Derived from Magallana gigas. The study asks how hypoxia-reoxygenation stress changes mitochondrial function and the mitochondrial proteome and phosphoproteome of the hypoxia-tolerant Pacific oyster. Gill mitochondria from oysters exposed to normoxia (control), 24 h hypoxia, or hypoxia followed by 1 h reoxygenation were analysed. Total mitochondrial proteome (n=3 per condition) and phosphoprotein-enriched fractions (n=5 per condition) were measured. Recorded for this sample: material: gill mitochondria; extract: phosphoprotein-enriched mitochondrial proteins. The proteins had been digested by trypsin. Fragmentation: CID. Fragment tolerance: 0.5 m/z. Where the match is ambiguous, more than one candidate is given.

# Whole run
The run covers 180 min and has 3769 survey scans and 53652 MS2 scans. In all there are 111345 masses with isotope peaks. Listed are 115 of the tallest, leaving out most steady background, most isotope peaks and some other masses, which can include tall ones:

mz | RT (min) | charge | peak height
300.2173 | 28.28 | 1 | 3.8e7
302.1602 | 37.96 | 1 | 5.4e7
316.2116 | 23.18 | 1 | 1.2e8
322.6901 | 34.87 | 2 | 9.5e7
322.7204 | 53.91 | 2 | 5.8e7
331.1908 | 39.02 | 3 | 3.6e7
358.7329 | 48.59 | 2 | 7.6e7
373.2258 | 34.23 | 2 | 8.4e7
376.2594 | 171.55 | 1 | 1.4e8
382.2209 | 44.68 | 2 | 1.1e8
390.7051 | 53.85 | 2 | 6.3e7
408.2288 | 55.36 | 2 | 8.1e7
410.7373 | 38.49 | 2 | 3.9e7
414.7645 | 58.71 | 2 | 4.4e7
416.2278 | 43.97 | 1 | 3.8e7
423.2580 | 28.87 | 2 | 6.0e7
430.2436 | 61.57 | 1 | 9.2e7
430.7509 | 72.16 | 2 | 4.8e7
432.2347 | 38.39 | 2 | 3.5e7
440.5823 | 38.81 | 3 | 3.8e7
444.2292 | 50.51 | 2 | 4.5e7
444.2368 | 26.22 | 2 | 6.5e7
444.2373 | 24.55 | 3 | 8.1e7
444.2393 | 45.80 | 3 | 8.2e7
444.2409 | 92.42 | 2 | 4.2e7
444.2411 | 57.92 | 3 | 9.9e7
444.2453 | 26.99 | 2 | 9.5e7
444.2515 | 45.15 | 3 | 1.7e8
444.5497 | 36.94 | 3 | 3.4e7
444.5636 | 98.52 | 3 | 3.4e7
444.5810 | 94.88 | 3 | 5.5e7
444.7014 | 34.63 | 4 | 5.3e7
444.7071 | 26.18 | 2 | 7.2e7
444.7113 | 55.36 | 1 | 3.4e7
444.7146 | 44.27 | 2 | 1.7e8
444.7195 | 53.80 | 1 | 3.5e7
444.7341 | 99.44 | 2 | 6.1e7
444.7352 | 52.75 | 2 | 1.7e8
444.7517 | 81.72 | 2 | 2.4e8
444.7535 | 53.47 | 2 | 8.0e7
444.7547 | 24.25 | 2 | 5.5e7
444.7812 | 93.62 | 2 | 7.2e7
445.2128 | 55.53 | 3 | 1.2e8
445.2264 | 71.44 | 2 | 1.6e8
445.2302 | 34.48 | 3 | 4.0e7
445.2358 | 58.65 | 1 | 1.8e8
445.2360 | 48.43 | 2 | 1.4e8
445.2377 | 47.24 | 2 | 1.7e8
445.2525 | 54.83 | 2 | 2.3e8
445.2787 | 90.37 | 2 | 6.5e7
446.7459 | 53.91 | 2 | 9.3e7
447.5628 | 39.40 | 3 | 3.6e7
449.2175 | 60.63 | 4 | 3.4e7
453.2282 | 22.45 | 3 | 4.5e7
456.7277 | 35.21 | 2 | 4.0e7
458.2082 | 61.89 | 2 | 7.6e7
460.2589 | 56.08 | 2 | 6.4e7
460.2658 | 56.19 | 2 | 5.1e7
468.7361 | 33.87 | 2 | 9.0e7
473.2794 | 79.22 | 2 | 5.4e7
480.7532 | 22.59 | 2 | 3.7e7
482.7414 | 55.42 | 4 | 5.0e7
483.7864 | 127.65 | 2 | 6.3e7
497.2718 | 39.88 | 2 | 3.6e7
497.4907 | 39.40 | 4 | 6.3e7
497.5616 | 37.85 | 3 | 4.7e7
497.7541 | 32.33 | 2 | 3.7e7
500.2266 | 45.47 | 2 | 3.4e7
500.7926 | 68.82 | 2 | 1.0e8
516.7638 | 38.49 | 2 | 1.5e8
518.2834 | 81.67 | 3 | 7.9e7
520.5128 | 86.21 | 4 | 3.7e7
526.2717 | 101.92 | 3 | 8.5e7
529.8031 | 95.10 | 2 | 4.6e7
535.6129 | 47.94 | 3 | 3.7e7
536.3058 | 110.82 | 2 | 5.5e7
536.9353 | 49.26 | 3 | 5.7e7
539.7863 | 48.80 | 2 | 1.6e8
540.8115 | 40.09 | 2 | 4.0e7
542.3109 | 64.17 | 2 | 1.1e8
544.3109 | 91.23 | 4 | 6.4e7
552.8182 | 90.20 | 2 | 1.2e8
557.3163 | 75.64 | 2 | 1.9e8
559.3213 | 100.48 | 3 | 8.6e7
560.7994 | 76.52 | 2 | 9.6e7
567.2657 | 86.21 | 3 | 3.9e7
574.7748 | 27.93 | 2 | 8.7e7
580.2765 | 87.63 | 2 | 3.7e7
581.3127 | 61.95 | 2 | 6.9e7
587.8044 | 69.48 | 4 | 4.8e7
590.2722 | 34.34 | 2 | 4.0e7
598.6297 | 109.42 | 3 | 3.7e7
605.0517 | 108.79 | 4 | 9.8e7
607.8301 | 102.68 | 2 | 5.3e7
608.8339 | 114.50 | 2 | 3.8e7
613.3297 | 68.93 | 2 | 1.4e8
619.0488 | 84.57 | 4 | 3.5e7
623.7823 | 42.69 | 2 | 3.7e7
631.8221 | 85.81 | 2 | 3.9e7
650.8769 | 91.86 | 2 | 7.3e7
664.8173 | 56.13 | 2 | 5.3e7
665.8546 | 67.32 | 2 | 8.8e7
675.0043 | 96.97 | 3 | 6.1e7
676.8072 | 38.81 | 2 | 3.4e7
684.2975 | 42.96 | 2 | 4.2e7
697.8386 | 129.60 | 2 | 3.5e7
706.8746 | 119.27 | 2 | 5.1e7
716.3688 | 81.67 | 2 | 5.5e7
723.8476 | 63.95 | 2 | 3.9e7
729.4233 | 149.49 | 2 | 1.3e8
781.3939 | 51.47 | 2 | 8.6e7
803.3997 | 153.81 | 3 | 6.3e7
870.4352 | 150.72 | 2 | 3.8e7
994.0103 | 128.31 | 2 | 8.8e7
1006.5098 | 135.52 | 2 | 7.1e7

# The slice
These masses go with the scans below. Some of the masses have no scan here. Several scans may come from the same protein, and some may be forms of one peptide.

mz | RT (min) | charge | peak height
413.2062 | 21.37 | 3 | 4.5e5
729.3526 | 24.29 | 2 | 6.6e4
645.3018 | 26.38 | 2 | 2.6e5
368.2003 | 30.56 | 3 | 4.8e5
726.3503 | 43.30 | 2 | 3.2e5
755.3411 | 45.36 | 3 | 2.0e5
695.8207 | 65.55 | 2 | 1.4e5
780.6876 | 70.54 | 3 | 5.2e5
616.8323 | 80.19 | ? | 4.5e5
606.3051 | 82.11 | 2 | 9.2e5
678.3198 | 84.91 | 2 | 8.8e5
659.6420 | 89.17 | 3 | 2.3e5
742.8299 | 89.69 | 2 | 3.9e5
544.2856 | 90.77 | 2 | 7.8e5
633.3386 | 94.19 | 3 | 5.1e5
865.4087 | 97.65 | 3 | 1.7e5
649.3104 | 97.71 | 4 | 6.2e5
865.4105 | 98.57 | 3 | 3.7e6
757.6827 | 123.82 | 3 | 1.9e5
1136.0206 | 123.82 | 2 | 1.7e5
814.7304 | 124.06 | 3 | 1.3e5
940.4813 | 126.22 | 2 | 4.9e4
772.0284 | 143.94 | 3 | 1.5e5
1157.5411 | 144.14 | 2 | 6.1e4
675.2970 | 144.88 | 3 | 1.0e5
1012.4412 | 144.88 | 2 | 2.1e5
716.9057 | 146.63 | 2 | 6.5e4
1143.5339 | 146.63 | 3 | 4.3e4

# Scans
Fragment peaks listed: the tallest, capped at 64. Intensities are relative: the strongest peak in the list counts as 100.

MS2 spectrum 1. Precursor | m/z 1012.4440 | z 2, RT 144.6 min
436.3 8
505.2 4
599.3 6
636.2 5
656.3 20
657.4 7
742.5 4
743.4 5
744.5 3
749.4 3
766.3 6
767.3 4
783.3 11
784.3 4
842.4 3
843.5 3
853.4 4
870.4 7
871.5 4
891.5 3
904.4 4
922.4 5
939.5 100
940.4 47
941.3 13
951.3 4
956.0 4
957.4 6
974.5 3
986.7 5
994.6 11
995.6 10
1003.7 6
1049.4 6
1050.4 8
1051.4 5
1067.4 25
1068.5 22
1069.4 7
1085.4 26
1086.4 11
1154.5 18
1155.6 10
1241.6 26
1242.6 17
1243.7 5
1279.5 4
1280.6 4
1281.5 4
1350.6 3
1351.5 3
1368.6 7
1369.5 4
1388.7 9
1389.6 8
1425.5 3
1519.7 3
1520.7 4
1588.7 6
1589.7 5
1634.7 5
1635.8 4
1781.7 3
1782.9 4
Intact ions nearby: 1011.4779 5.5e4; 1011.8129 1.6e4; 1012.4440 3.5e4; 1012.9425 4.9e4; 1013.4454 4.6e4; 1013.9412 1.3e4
Best hit: NQFDMFSSQPWGYFNR
Probability: 99%
Assignments:
m/z 939.5: y7
m/z 940.4: y7 isotope
m/z 1241.6: y10
m/z 1085.4: b9
m/z 1067.4: y8 or b9-18
m/z 656.3: y5
m/z 1154.5: y9
m/z 1242.6: y10 isotope
m/z 1086.4: b9 isotope
m/z 783.3: b6
m/z 1155.6: y9 isotope
m/z 1388.7: y11
m/z 436.3: y3
m/z 1050.4: y8-17
m/z 1389.6: y11 isotope
m/z 657.4: y5 isotope
m/z 1368.6: b11
m/z 870.4: b7
m/z 766.3: b6-17
m/z 1588.7: b13
m/z 957.4: b8
m/z 599.3: y4
m/z 922.4: y7-17
m/z 1589.7: b13 isotope
m/z 1051.4: y8-17 isotope
m/z 636.2: b5
m/z 1634.7: y13
m/z 871.5: b7 isotope
m/z 853.4: b7-17
m/z 1635.8: y13 isotope
m/z 784.3: b6 isotope
m/z 1782.9: y14 isotope
m/z 505.2: b4
m/z 1369.5: b11 isotope
m/z 1781.7: y14
m/z 891.5: y14^2+
m/z 1351.5: b11-17
m/z 1519.7: y12
m/z 1425.5: b12
m/z 1350.6: b11-18

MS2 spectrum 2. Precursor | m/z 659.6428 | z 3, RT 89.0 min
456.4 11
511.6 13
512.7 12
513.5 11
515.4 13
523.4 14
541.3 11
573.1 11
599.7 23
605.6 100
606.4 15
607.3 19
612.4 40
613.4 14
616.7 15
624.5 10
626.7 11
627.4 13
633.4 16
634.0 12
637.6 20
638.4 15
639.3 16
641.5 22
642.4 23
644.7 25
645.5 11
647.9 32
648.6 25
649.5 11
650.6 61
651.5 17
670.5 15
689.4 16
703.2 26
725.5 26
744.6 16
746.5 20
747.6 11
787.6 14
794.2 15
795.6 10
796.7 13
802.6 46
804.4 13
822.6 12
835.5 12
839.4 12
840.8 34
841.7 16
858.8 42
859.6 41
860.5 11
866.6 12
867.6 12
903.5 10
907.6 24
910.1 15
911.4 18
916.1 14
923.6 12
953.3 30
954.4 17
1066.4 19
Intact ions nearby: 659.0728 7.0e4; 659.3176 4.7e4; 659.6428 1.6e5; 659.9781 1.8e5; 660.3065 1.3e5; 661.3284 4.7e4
Best hit: no reliable match

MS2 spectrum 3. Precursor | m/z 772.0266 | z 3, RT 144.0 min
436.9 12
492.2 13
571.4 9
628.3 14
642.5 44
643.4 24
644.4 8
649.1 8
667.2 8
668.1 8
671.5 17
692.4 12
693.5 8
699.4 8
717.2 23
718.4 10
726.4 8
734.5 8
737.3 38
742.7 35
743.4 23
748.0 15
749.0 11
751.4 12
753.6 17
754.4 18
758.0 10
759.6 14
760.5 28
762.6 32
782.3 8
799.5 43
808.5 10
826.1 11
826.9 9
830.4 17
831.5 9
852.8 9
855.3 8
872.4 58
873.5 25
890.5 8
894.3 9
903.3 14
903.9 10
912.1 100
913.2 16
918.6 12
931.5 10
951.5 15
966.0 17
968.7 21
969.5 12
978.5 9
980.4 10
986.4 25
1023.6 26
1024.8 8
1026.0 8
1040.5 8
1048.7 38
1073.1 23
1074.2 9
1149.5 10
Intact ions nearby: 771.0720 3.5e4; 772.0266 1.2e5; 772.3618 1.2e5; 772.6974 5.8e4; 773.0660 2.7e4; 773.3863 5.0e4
Best hit: SMC(cam)LPGALTSFYNPFGNNPAR
Probability: 99%
Assignments:
m/z 912.1: y17^2+
m/z 872.4: y8
m/z 799.5: y14^2+
m/z 1048.7: y19^2+
m/z 742.7: y13^2+
m/z 873.5: y8 isotope
m/z 986.4: y9
m/z 717.2: b7
m/z 968.7: y18^2+
m/z 830.4: b8
m/z 628.3: y6
m/z 492.2: b4
m/z 692.4: y12^2+
m/z 436.9: y8^2+
m/z 931.5: b9
m/z 718.4: b7 isotope
m/z 1149.5: y10
m/z 831.5: b8 isotope
m/z 571.4: y5
m/z 649.1: y11^2+
m/z 855.3: y8-17
m/z 1026.0: b19-18^2+

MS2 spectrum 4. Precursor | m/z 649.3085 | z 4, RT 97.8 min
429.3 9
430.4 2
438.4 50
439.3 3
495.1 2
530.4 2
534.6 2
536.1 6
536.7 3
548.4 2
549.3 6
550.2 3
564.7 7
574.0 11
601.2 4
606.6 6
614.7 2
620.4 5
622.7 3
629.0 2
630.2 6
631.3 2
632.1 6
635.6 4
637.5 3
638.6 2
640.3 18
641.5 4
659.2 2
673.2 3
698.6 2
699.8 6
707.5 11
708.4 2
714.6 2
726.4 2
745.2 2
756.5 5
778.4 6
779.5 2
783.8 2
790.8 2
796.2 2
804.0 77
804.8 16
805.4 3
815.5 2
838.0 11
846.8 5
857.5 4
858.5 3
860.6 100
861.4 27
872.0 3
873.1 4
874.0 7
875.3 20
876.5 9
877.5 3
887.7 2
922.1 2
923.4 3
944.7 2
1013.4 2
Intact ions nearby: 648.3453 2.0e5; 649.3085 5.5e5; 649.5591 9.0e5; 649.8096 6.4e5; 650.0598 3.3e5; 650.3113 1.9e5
Best hit: THIDDWENC(cam)HLGQIPASAMVTAK
Probability: 90%
Assignments:
m/z 860.6: b14^2+
m/z 804.0: b13^2+
m/z 438.4: y9^2+
m/z 875.3: y9
m/z 574.0: b14^3+
m/z 707.5: y7
m/z 876.5: y9 isotope
m/z 549.3: y5
m/z 778.4: y8
m/z 620.4: y6
m/z 779.5: y8 isotope
m/z 708.4: y7 isotope

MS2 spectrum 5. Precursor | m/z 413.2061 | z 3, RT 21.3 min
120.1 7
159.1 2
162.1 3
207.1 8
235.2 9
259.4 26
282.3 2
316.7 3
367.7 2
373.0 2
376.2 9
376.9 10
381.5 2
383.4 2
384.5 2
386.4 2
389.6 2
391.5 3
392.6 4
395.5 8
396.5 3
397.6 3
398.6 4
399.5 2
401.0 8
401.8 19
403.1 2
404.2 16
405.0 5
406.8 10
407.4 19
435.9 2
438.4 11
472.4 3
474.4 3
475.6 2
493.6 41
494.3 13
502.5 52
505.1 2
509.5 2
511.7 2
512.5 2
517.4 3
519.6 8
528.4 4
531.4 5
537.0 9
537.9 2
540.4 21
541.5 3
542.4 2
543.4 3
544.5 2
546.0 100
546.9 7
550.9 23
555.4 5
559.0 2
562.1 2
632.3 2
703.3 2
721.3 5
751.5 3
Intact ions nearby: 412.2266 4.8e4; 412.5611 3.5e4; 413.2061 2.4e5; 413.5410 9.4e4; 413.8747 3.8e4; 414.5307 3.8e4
Best hit: FSQNEDLKEK
Probability: 99%
Assignments:
m/z 546.0: y9^2+
m/z 502.5: y8^2+
m/z 493.6: y8-18^2+
m/z 259.4: y4^2+
m/z 407.4: parent-18^3+
m/z 404.2: y3
m/z 438.4: y7^2+
m/z 235.2: b2
m/z 537.0: y9-18^2+
m/z 207.1: a2
m/z 721.3: b6
m/z 316.7: y5^2+
m/z 517.4: y4

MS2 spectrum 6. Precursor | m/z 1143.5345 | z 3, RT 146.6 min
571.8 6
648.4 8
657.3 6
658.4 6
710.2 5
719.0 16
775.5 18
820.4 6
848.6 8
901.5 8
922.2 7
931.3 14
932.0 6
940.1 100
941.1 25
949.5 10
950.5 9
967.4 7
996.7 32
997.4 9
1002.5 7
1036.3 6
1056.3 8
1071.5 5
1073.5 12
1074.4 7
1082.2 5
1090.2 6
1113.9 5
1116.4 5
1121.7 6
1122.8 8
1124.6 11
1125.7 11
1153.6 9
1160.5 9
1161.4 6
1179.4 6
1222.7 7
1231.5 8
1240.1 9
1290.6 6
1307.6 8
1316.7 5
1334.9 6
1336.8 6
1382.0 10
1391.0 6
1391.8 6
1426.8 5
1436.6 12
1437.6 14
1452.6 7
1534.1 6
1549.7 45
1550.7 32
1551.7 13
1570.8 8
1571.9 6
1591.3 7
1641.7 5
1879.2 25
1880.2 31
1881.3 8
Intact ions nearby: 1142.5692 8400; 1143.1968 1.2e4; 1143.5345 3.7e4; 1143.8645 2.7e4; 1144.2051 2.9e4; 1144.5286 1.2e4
Best hit: RGEEGQEDTASFEIPEDNSNSWTSLSSLLTK as its M+1 isotope
Probability: 95%
Assignments:
m/z 940.1: y17^2+
m/z 1549.7: b14
m/z 996.7: y18^2+
m/z 1550.7: b14 isotope
m/z 775.5: b14^2+
m/z 719.0: b13^2+
m/z 1073.5: b10
m/z 1436.6: b13
m/z 1382.0: b25-18^2+ or b25-17^2+
m/z 949.5: y9
m/z 1160.5: b11
m/z 1240.1: b22^2+
m/z 1307.6: b12
m/z 848.6: y8
m/z 648.4: y6
m/z 901.5: b8
m/z 1074.4: b10 isotope
m/z 1002.5: b9
m/z 1222.7: y11
m/z 657.3: b6
m/z 1161.4: b11 isotope
m/z 1336.8: y12

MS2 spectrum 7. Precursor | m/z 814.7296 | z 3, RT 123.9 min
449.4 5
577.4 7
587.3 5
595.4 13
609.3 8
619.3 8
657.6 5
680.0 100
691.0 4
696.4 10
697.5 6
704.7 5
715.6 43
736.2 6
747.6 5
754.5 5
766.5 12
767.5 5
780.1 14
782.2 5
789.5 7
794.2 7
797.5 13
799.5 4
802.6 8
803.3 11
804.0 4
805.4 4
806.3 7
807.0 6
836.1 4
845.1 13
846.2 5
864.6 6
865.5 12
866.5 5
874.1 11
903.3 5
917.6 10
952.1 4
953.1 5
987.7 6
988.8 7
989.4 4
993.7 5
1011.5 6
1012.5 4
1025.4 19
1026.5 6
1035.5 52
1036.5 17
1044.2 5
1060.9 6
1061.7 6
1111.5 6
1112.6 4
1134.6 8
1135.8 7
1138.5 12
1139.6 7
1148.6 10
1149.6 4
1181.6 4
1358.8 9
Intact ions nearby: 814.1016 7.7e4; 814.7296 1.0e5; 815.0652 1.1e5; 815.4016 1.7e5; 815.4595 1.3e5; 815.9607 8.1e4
Best hit: FLHDPTATEGYVGC(pam)ALSSTVFR
Probability: 35%
Runners-up: something else - 65%
Assignments:
m/z 715.6: y13^2+
m/z 874.1: b16^2+
m/z 696.4: y6
m/z 917.6: b17^2+
m/z 1134.6: b21^2+
m/z 609.3: y5
m/z 1111.5: y10
m/z 1011.5: b19^2+
m/z 697.5: y6 isotope
m/z 1112.6: y10 isotope

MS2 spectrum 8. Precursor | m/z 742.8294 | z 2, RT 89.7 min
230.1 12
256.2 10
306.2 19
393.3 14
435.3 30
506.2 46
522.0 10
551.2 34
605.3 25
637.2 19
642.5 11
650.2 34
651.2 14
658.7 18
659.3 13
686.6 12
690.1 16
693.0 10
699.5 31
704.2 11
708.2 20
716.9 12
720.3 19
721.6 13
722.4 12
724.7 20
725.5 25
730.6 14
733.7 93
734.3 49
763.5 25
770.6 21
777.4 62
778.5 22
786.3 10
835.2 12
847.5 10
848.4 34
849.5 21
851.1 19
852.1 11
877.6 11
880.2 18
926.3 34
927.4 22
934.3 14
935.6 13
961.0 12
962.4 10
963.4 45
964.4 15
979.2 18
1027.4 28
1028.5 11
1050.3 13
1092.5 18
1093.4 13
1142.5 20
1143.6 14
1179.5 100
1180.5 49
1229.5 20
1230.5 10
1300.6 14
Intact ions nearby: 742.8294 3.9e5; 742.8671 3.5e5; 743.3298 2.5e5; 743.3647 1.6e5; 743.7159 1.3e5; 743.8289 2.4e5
Best hit: C(pam)MSEDAGDVAFLR
Probability: 75%
Runners-up: something else - 25%
Assignments:
m/z 1179.5: y11
m/z 733.7: parent-18^2+
m/z 777.4: y7
m/z 1180.5: y11 isotope
m/z 506.2: y4
m/z 963.4: y9
m/z 848.4: y8
m/z 435.3: y3
m/z 605.3: y5
m/z 778.5: y7 isotope
m/z 849.5: y8 isotope
m/z 708.2: b6
m/z 306.2: b2
m/z 720.3: y6
m/z 637.2: b5
m/z 880.2: b8
m/z 1092.5: y10
m/z 979.2: b9
m/z 690.1: b6-18
m/z 964.4: y9 isotope
m/z 1050.3: b10
m/z 1093.4: y10 isotope
m/z 522.0: b4

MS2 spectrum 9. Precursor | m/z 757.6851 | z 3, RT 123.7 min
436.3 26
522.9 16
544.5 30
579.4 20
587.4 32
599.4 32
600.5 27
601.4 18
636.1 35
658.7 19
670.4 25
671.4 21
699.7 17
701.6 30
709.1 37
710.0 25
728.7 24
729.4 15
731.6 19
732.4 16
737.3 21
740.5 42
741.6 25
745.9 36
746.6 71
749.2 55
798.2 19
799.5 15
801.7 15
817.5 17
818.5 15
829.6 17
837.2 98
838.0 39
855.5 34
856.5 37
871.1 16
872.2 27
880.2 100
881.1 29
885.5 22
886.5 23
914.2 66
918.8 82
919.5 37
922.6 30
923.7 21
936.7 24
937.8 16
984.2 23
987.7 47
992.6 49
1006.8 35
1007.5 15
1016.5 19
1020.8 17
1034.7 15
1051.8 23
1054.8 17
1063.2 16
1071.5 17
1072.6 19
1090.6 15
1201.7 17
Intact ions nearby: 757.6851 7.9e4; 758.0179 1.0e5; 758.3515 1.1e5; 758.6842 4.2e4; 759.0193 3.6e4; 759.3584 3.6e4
Best hit: IQDNDADIMALDTGQAYFGGR
Probability: 90%
Assignments:
m/z 837.2: b16^2+
m/z 918.8: b17^2+
m/z 709.1: b13^2+
m/z 855.5: y8
m/z 599.4: y5
m/z 544.5: b10^2+
m/z 436.3: y4
m/z 670.4: y6
m/z 885.5: b8
m/z 737.3: b14^2+
m/z 1016.5: b9
m/z 658.7: b12^2+
m/z 1020.8: b19^2+
m/z 1071.5: y10
m/z 801.7: b15^2+

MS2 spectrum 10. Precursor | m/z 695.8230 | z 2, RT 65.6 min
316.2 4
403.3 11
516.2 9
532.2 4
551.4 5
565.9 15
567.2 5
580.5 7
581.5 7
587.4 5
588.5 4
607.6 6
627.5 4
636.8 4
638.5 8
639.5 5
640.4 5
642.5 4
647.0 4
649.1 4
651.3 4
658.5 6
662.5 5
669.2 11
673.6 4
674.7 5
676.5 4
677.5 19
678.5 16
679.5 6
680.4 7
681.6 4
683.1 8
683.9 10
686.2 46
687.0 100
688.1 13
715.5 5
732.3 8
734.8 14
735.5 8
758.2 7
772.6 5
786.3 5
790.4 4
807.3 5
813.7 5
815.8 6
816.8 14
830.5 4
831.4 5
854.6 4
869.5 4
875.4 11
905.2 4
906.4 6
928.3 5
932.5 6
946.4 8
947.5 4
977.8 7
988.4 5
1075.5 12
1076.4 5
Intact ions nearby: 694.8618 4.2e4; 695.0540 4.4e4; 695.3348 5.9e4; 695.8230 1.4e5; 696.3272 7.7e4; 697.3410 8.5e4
Best hit: WEEAC(cam)QAIVER
Probability: 99%
Assignments:
m/z 687.0: parent-18^2+
m/z 1075.5: y9
m/z 875.4: y7
m/z 403.3: y3
m/z 516.2: b4
m/z 946.4: y8
m/z 786.3: b6-18
m/z 1076.4: y9 isotope
m/z 988.4: b8
m/z 715.5: y6
m/z 587.4: y5
m/z 947.5: y8 isotope
m/z 316.2: b2

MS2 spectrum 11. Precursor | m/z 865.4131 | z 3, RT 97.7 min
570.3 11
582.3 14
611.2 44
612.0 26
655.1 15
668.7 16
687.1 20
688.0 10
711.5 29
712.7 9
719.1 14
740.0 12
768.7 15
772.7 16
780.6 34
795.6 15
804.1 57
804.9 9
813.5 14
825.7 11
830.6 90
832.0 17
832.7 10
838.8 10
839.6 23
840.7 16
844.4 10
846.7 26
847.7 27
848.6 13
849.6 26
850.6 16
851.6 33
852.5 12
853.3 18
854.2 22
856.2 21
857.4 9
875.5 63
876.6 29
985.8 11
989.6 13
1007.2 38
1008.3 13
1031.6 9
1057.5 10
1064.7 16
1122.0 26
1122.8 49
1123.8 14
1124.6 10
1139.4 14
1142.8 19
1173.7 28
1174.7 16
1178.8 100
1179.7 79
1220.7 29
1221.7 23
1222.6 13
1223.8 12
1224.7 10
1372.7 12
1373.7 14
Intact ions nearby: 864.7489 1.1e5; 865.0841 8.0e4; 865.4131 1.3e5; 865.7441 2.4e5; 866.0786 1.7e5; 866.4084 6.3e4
Best hit: THIDDWENC(cam)HLGQIPASAMVTAK
Probability: 90%
Assignments:
m/z 1178.8: y21^2+
m/z 875.5: y9
m/z 804.1: b13^2+
m/z 1007.2: y18^2+
m/z 851.6: b14-18^2+
m/z 711.5: b11^2+
m/z 876.6: y9 isotope
m/z 1173.7: y12
m/z 849.6: y16^2+
m/z 1122.0: y20^2+
m/z 1064.7: y19^2+
m/z 1174.7: y12 isotope
m/z 582.3: b5
m/z 740.0: b12^2+

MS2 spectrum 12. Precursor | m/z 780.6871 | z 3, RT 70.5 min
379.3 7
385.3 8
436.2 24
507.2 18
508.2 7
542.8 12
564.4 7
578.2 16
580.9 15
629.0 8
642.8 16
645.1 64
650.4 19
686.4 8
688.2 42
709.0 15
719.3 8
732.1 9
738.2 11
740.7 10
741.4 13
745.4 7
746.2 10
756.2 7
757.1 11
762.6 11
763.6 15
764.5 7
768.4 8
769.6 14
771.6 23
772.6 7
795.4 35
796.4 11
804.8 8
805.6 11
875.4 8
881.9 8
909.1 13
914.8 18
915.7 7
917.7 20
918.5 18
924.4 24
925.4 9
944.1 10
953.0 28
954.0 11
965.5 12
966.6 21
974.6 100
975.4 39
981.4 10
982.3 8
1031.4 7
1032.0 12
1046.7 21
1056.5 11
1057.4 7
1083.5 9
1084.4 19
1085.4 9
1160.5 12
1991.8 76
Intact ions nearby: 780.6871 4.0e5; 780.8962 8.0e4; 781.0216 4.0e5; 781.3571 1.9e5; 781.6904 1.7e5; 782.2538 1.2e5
Best hit: DYNPNQKPVSLC(cam)EGC(cam)AAGGFR
Probability: 99%
Assignments:
m/z 974.6: y18^2+
m/z 688.2: y19^3+
m/z 795.4: y8
m/z 953.0: b17^2+
m/z 924.4: y9
m/z 436.2: y4
m/z 917.7: b16^2+ or y17-17^2+
m/z 1084.4: y10
m/z 507.2: y5
m/z 642.8: y12^2+
m/z 578.2: y6
m/z 709.0: b12^2+
m/z 542.8: y10^2+
m/z 965.5: y18-18^2+
m/z 1056.5: b9
m/z 738.2: y7
m/z 796.4: y8 isotope
m/z 740.7: y14^2+
m/z 981.4: b18^2+
m/z 1083.5: b20^2+
m/z 1085.4: y10 isotope
m/z 925.4: y9 isotope
m/z 881.9: b15^2+
m/z 804.8: y15^2+
m/z 629.0: b11^2+
m/z 1057.4: b9 isotope
m/z 1031.4: y19^2+
m/z 508.2: y5 isotope
m/z 379.3: y3

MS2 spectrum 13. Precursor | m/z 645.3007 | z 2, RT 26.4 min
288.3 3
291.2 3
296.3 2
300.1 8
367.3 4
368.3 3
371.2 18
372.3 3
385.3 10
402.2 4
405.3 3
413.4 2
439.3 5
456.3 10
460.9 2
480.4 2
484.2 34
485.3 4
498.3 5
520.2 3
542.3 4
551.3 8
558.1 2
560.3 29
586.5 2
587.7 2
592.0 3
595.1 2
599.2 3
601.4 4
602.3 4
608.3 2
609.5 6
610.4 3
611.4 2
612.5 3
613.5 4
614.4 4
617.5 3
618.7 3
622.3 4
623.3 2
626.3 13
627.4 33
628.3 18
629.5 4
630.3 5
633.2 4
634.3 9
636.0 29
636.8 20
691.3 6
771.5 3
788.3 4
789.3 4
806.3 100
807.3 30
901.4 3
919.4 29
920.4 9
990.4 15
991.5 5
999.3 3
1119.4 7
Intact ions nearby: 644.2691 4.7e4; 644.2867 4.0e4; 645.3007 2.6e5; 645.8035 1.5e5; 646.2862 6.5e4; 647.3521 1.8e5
Best hit: AVEALN(deam)GNDNSGK
Probability: 99%
Assignments:
m/z 806.3: y8
m/z 484.2: b5
m/z 807.3: y8 isotope
m/z 560.3: y11^2+
m/z 919.4: y9
m/z 371.2: b4
m/z 990.4: y10
m/z 456.3: a5
m/z 634.3: y6
m/z 920.4: y9 isotope
m/z 551.3: y11-18^2+
m/z 300.1: b3
m/z 1119.4: y11
m/z 691.3: y7
m/z 991.5: y10 isotope
m/z 485.3: b5 isotope
m/z 788.3: y8-18
m/z 599.2: b6
m/z 372.3: b4 isotope
m/z 901.4: y9-18
m/z 291.2: y3
m/z 405.3: y4
m/z 520.2: y5

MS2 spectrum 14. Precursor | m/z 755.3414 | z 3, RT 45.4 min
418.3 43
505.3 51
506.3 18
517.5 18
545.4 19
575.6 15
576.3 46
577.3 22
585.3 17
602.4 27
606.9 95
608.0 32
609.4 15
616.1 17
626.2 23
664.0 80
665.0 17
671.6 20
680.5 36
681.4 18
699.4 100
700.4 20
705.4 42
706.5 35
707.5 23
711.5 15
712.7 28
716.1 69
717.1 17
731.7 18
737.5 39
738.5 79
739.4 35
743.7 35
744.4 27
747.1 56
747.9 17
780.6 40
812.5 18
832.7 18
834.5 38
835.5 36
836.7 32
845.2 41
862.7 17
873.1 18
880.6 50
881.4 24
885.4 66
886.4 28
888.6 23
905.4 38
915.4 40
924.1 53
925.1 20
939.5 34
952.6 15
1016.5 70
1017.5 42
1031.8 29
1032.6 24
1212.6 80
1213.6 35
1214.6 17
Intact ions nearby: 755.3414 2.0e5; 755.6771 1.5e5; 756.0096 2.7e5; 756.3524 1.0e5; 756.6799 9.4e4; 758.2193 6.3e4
Best hit: AMNATIKEENEQAEEASGGER
Probability: 99%
Assignments:
m/z 716.1: b13^2+
m/z 924.1: b17^2+
m/z 505.3: y5
m/z 880.6: b16^2+
m/z 576.3: y6
m/z 418.3: y4
m/z 705.4: y7
m/z 845.2: b15^2+
m/z 780.6: b14^2+
m/z 905.4: y9
m/z 834.5: y8
m/z 680.5: b12^2+
m/z 1031.8: y19^2+
m/z 602.4: b6
m/z 888.6: y16^2+
m/z 577.3: y6 isotope
m/z 671.6: b12-18^2+
m/z 506.3: y5 isotope
m/z 517.5: y10^2+
m/z 731.7: y20^3+
m/z 585.3: b6-17
m/z 952.6: b18^2+

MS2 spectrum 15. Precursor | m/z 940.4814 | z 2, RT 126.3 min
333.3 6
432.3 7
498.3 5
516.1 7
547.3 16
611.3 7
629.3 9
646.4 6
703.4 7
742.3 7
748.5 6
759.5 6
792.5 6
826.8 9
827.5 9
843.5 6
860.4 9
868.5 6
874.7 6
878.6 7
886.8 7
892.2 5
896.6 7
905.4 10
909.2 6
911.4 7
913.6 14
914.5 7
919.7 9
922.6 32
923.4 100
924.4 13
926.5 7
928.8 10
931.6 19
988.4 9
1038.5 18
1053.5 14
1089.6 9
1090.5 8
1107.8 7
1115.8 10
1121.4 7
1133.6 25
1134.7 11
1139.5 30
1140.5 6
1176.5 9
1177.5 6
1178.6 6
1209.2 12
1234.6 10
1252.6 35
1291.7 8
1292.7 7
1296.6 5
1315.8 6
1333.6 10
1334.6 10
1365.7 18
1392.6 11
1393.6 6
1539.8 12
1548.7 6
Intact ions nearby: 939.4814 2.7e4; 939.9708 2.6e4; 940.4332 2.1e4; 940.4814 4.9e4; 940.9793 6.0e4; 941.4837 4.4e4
Best hit: NLLFTDSTQTLVDVGEK
Probability: 99%
Assignments:
m/z 931.6: parent-18^2+
m/z 547.3: y5
m/z 1539.8: y14
m/z 1392.6: y13
m/z 1333.6: b12
m/z 1334.6: b12 isotope
m/z 1234.6: b11
m/z 860.4: y8
m/z 988.4: y9
m/z 1176.5: y11
m/z 1089.6: y10
m/z 629.3: y6-17
m/z 826.8: y15^2+
m/z 1090.5: y10 isotope
m/z 1291.7: y12
m/z 1121.4: b10
m/z 742.3: y7-17
m/z 432.3: y4
m/z 1292.7: y12 isotope
m/z 1393.6: y13 isotope
m/z 759.5: y7
m/z 843.5: y8-17
m/z 1177.5: y11 isotope
m/z 892.2: b8

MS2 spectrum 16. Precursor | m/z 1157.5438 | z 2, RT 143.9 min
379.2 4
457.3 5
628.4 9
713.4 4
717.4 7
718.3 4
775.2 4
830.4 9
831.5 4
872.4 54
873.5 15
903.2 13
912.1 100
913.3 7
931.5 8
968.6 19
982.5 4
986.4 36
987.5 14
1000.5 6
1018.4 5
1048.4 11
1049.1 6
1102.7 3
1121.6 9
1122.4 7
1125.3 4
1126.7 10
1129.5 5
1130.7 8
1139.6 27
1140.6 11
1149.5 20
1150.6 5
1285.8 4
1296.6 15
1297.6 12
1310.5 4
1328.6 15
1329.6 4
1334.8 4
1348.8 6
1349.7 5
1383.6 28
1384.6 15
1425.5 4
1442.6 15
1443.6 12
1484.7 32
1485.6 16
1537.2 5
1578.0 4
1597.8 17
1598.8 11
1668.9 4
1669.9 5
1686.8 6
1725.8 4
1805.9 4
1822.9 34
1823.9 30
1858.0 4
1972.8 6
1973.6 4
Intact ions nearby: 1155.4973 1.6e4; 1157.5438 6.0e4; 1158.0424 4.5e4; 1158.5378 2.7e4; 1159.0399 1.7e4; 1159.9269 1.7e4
The same neutral mass as scan 3, at another charge and at about the same time. The peaks in common include scan 3's b9, y6, y8, y9, y10, y17^2+, y18^2+ and y19^2+.
Best hit: SMC(cam)LPGALTSFYNPFGNNPAR
Probability: 99%
Assignments:
m/z 912.1: y17^2+
m/z 872.4: y8
m/z 986.4: y9
m/z 1822.9: y17
m/z 1484.7: y13
m/z 1823.9: y17 isotope
m/z 1383.6: y12
m/z 1149.5: y10
m/z 968.6: y18^2+
m/z 1597.8: y14
m/z 1485.6: y13 isotope
m/z 873.5: y8 isotope
m/z 1296.6: y11
m/z 1442.6: b13
m/z 1384.6: y12 isotope
m/z 1328.6: b12
m/z 987.5: y9 isotope
m/z 1297.6: y11 isotope
m/z 1443.6: b13 isotope
m/z 1598.8: y14 isotope
m/z 1048.4: y19^2+
m/z 830.4: b8
m/z 628.4: y6
m/z 931.5: b9
m/z 717.4: b7
m/z 1000.5: b10-18
m/z 1686.8: b15
m/z 457.3: y4
m/z 1150.6: y10 isotope
m/z 1018.4: b10
m/z 831.5: b8 isotope
m/z 1329.6: b12 isotope
m/z 1805.9: y17-17
m/z 718.3: b7 isotope
m/z 1310.5: b12-18
m/z 1858.0: b17
m/z 379.2: b3
m/z 1425.5: b13-17

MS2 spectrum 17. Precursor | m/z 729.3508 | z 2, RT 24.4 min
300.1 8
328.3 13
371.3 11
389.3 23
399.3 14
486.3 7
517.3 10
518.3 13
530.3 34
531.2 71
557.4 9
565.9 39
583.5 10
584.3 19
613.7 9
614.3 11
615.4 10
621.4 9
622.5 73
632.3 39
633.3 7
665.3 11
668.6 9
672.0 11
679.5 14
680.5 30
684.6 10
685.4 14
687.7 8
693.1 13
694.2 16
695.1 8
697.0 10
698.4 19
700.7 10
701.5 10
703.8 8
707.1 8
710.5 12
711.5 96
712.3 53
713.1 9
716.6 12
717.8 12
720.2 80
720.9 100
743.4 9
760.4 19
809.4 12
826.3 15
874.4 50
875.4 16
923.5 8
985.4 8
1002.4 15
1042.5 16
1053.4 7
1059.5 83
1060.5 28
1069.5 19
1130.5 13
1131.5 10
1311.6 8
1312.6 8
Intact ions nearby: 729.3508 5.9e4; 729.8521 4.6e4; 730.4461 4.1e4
Best hit: VDLAGQNQNENQK
Probability: 99%
Assignments:
m/z 1059.5: y9
m/z 720.2: parent-18^2+
m/z 622.5: y11^2+
m/z 874.4: y7
m/z 632.3: y5
m/z 565.9: y10^2+
m/z 530.3: y9^2+
m/z 1060.5: y9 isotope
m/z 389.3: y3
m/z 760.4: y6
m/z 584.3: b6
m/z 1069.5: b10
m/z 698.4: b7
m/z 875.4: y7 isotope
m/z 1042.5: y9-17
m/z 826.3: b8
m/z 1002.4: y8
m/z 399.3: b4
m/z 518.3: y4
m/z 1130.5: y10
m/z 328.3: b3
m/z 809.4: b8-17
m/z 371.3: a4 or y3-18
m/z 614.3: y5-18
m/z 1131.5: y10 isotope
m/z 743.4: y6-17
m/z 923.5: b9-17
m/z 1312.6: b12 isotope
m/z 1311.6: b12
m/z 985.4: y8-17
m/z 633.3: y5 isotope

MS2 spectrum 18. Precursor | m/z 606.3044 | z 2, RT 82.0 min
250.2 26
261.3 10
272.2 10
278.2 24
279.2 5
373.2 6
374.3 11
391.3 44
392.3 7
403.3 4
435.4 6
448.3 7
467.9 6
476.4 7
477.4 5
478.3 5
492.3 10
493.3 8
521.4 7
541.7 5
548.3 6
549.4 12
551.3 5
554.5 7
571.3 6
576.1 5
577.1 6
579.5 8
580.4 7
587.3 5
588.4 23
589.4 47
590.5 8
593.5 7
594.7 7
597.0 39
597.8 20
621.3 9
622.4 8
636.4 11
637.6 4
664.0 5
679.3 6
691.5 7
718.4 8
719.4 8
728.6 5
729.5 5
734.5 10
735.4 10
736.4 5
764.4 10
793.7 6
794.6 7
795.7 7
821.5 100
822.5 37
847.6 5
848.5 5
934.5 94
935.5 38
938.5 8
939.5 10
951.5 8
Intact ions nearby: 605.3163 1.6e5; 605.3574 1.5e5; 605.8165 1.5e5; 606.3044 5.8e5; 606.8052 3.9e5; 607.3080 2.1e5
Best hit: NYLGQDFINK
Probability: 99%
Assignments:
m/z 821.5: y7
m/z 934.5: y8
m/z 391.3: b3
m/z 597.0: parent-18^2+
m/z 935.5: y8 isotope
m/z 822.5: y7 isotope
m/z 250.2: a2
m/z 278.2: b2
m/z 549.4: y9^2+
m/z 636.4: y5
m/z 374.3: y3
m/z 764.4: y6
m/z 261.3: y2
m/z 951.5: b8
m/z 691.5: b6
m/z 448.3: b4
m/z 392.3: b3 isotope
m/z 521.4: y4
m/z 373.2: b3-18
m/z 548.3: a5
m/z 637.6: y5 isotope

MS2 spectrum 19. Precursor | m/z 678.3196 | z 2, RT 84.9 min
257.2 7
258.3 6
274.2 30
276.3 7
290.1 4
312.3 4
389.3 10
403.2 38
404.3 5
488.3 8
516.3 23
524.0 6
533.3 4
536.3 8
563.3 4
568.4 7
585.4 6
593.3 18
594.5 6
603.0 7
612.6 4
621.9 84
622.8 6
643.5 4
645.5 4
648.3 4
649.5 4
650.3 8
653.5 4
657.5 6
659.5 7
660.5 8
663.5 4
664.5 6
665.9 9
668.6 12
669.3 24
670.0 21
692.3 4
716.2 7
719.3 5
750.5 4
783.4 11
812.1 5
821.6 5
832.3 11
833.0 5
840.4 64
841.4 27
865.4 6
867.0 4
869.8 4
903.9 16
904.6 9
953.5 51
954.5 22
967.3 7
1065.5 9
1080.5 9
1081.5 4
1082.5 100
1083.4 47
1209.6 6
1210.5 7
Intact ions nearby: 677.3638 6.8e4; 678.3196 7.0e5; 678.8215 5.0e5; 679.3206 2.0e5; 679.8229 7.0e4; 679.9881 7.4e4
Best hit: IC(cam)ELC(cam)SGFLEK
Probability: 99%
Assignments:
m/z 1082.5: y9
m/z 621.9: y10^2+
m/z 840.4: y7
m/z 953.5: y8
m/z 1083.4: y9 isotope
m/z 403.2: b3
m/z 274.2: b2
m/z 841.4: y7 isotope
m/z 669.3: parent-18^2+
m/z 516.3: b4
m/z 954.5: y8 isotope
m/z 593.3: y5
m/z 389.3: y3
m/z 1080.5: b9
m/z 1065.5: y9-17
m/z 536.3: y4
m/z 488.3: a4
m/z 967.3: b8
m/z 276.3: y2
m/z 257.2: b2-17
m/z 594.5: y5 isotope
m/z 1209.6: b10
m/z 404.3: b3 isotope
m/z 648.3: a5
m/z 1081.5: b9 isotope

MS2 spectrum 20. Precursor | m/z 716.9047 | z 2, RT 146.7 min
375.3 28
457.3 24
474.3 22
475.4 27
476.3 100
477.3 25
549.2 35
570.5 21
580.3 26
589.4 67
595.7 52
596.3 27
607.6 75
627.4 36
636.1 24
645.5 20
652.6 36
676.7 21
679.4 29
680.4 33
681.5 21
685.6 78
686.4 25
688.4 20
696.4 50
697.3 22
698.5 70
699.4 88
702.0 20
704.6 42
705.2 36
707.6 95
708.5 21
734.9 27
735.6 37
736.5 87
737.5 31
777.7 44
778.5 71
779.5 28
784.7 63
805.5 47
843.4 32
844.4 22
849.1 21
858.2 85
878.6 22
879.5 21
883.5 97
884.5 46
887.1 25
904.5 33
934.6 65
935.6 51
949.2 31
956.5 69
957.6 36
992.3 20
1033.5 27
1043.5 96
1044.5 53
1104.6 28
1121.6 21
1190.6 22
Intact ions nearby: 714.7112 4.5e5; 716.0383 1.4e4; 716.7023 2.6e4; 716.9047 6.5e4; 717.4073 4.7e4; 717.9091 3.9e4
Best hit: not identified

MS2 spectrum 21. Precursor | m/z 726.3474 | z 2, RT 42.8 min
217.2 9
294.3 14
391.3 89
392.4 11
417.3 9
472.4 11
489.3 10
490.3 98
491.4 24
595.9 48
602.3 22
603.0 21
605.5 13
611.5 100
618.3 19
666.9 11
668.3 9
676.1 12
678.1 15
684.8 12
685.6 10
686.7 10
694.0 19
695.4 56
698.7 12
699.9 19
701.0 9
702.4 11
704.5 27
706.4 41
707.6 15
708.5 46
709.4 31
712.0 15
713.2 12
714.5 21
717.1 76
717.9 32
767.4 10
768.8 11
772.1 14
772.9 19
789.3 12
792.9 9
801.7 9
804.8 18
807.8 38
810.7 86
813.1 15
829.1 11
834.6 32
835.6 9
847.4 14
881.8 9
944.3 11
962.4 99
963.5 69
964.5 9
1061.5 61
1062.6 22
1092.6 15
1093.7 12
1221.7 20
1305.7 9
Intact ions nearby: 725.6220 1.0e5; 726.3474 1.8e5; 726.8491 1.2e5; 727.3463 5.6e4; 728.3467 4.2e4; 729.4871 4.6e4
Best hit: TEEEEKTDVPFK
Probability: 99%
Assignments:
m/z 611.5: y10^2+
m/z 962.4: b8
m/z 490.3: y4
m/z 391.3: y3
m/z 717.1: parent-18^2+
m/z 1061.5: b9
m/z 706.4: y6
m/z 834.6: y7
m/z 491.4: y4 isotope
m/z 1062.6: b9 isotope
m/z 1221.7: y10
m/z 618.3: b5
m/z 1092.6: y9
m/z 707.6: y6 isotope
m/z 294.3: y2
m/z 847.4: b7
m/z 676.1: y11^2+
m/z 1093.7: y9 isotope
m/z 472.4: y4-18
m/z 392.4: y3 isotope
m/z 944.3: b8-18
m/z 489.3: b4
m/z 835.6: y7 isotope
m/z 1305.7: b11

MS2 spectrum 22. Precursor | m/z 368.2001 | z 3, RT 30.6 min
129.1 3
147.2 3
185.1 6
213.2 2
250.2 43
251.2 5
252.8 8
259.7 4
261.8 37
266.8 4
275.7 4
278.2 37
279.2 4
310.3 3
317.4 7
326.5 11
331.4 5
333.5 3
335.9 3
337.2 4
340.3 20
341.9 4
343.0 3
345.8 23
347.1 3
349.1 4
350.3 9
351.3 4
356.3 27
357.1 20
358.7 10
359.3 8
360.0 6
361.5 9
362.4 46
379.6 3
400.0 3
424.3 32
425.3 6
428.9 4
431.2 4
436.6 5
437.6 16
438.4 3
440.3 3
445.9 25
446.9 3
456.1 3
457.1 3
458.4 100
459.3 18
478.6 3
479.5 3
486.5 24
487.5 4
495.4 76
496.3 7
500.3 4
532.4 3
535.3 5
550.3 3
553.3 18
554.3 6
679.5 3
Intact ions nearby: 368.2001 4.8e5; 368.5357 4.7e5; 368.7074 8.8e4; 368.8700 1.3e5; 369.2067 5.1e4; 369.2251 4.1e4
Best hit: LVHSLEYNK
Probability: 99%
Assignments:
m/z 495.4: y8^2+
m/z 362.4: parent-18^3+
m/z 424.3: y3
m/z 445.9: y7^2+
m/z 486.5: y8-18^2+
m/z 340.3: b6^2+
m/z 553.3: y4
m/z 350.3: b3
m/z 425.3: y3 isotope
m/z 554.3: y4 isotope
m/z 550.3: b5
m/z 679.5: b6
m/z 147.2: y1
m/z 213.2: b2

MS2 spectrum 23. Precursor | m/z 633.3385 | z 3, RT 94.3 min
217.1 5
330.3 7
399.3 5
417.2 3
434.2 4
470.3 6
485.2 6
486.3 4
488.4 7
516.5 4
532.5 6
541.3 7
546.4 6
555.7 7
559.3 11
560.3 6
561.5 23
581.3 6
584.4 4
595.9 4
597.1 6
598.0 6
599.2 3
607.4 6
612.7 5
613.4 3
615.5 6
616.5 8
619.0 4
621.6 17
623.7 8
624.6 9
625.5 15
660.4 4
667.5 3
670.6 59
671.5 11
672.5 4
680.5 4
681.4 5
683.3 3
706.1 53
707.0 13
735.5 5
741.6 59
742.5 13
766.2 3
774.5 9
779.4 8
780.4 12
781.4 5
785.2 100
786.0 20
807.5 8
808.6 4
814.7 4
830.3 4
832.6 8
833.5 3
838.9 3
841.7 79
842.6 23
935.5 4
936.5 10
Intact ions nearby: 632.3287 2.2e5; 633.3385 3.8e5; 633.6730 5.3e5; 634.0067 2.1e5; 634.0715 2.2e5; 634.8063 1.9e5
Best hit: TDLSAAPQHGITAFIVEK
Probability: 90%
Assignments:
m/z 785.2: y15^2+
m/z 841.7: y16^2+
m/z 670.6: y12^2+
m/z 741.6: y14^2+
m/z 706.1: y13^2+ or b14^2+
m/z 561.5: y16^3+
m/z 621.6: y11^2+
m/z 559.3: b6
m/z 623.7: b13-18^2+ or b13-17^2+
m/z 807.5: y7
m/z 330.3: b3
m/z 541.3: b6-18
m/z 546.4: b11^2+
m/z 217.1: b2
m/z 808.6: y7 isotope
m/z 417.2: b4

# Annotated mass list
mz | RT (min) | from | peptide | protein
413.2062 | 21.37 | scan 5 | FSQNEDLKEK | Neuroligin-4, X-linked (K1QS99)
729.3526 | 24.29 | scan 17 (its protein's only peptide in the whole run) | VDLAGQNQNENQK | Eukaryotic translation initiation factor 4B (K1QDY6) (rests on one peptide)
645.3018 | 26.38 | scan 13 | AVEALN(deam)GNDNSGK | Polyadenylate-binding protein (K1RJH5)
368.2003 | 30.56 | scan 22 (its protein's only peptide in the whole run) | LVHSLEYNK | MD-2-related lipid-recognition domain-containing protein (K1RHT2) (rests on one peptide)
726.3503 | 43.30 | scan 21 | TEEEEKTDVPFK | Small ribosomal subunit protein mS40 (A0A8W8KU82)
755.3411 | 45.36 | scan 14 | AMNATIKEENEQAEEASGGER | VWFA domain-containing protein (A0A8W8J3A4)
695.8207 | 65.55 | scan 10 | WEEAC(cam)QAIVER | Neuroligin-4, X-linked (K1QS99)
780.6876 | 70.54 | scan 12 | DYNPNQKPVSLC(cam)EGC(cam)AAGGFR | Transferrin-like domain-containing protein (A0A8W8IMA9)
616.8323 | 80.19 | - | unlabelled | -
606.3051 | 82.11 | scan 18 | NYLGQDFINK | Transferrin-like domain-containing protein (A0A8W8IMA9)
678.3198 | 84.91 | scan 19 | IC(cam)ELC(cam)SGFLEK | Transferrin-like domain-containing protein (A0A8W8IMA9)
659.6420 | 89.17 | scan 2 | unlabelled | -
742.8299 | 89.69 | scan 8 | C(pam)MSEDAGDVAFLR (uncertain) | Transferrin-like domain-containing protein (A0A8W8IMA9), if the peptide is right
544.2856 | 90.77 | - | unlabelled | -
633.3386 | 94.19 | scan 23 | TDLSAAPQHGITAFIVEK | Isovaleryl-CoA dehydrogenase, mitochondrial (K1R8B2)
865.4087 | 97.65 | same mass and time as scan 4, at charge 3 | THIDDWENC(cam)HLGQIPASAMVTAK | Transferrin-like domain-containing protein (A0A8W8IMA9)
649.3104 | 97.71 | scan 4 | THIDDWENC(cam)HLGQIPASAMVTAK | Transferrin-like domain-containing protein (A0A8W8IMA9)
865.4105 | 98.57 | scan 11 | THIDDWENC(cam)HLGQIPASAMVTAK | Transferrin-like domain-containing protein (A0A8W8IMA9)
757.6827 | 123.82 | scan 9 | IQDNDADIMALDTGQAYFGGR | Transferrin-like domain-containing protein (A0A8W8IMA9)
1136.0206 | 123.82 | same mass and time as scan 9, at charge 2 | IQDNDADIMALDTGQAYFGGR | Transferrin-like domain-containing protein (A0A8W8IMA9)
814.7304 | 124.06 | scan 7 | FLHDPTATEGYVGC(pam)ALSSTVFR (only a guess) | Methanethiol oxidase (K1QI40), if the peptide is right
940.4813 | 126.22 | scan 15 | NLLFTDSTQTLVDVGEK | Transferrin-like domain-containing protein (A0A8W8IMA9)
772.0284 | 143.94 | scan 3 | SMC(cam)LPGALTSFYNPFGNNPAR | Transferrin-like domain-containing protein (A0A8W8IMA9)
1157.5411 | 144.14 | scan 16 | SMC(cam)LPGALTSFYNPFGNNPAR | Transferrin-like domain-containing protein (A0A8W8IMA9)
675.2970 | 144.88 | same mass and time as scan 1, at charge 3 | NQFDMFSSQPWGYFNR | Transferrin-like domain-containing protein (A0A8W8IMA9)
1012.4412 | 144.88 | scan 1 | NQFDMFSSQPWGYFNR | Transferrin-like domain-containing protein (A0A8W8IMA9)
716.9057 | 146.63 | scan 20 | unlabelled | -
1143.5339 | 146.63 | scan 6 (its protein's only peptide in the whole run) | RGEEGQEDTASFEIPEDNSNSWTSLSSLLTK as its M+1 isotope | MD-2-related lipid-recognition domain-containing protein (K1RHT2) (rests on one peptide)

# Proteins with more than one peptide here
- Scans 1, 3, 4, 9, 11, 12, 15, 16, 18 and 19: 8 peptides of Transferrin-like domain-containing protein (A0A8W8IMA9, Magallana gigas). These scans cover residues 78-98, 193-224, 332-347, 349-365, 548-568, 634-656 and 718-727 of its 767 residues. Scan 8 may belong here too.
- Scans 5 and 10: 2 peptides of Neuroligin-4, X-linked (CGI_10010189, K1QS99, Magallana gigas). These scans cover residues 279-289 and 295-304 of its 1029 residues.
- Scans 6 and 22: 2 peptides of MD-2-related lipid-recognition domain-containing protein (CGI_10023300, K1RHT2, Magallana gigas). These scans cover residues 653-683 and 799-807 of its 843 residues.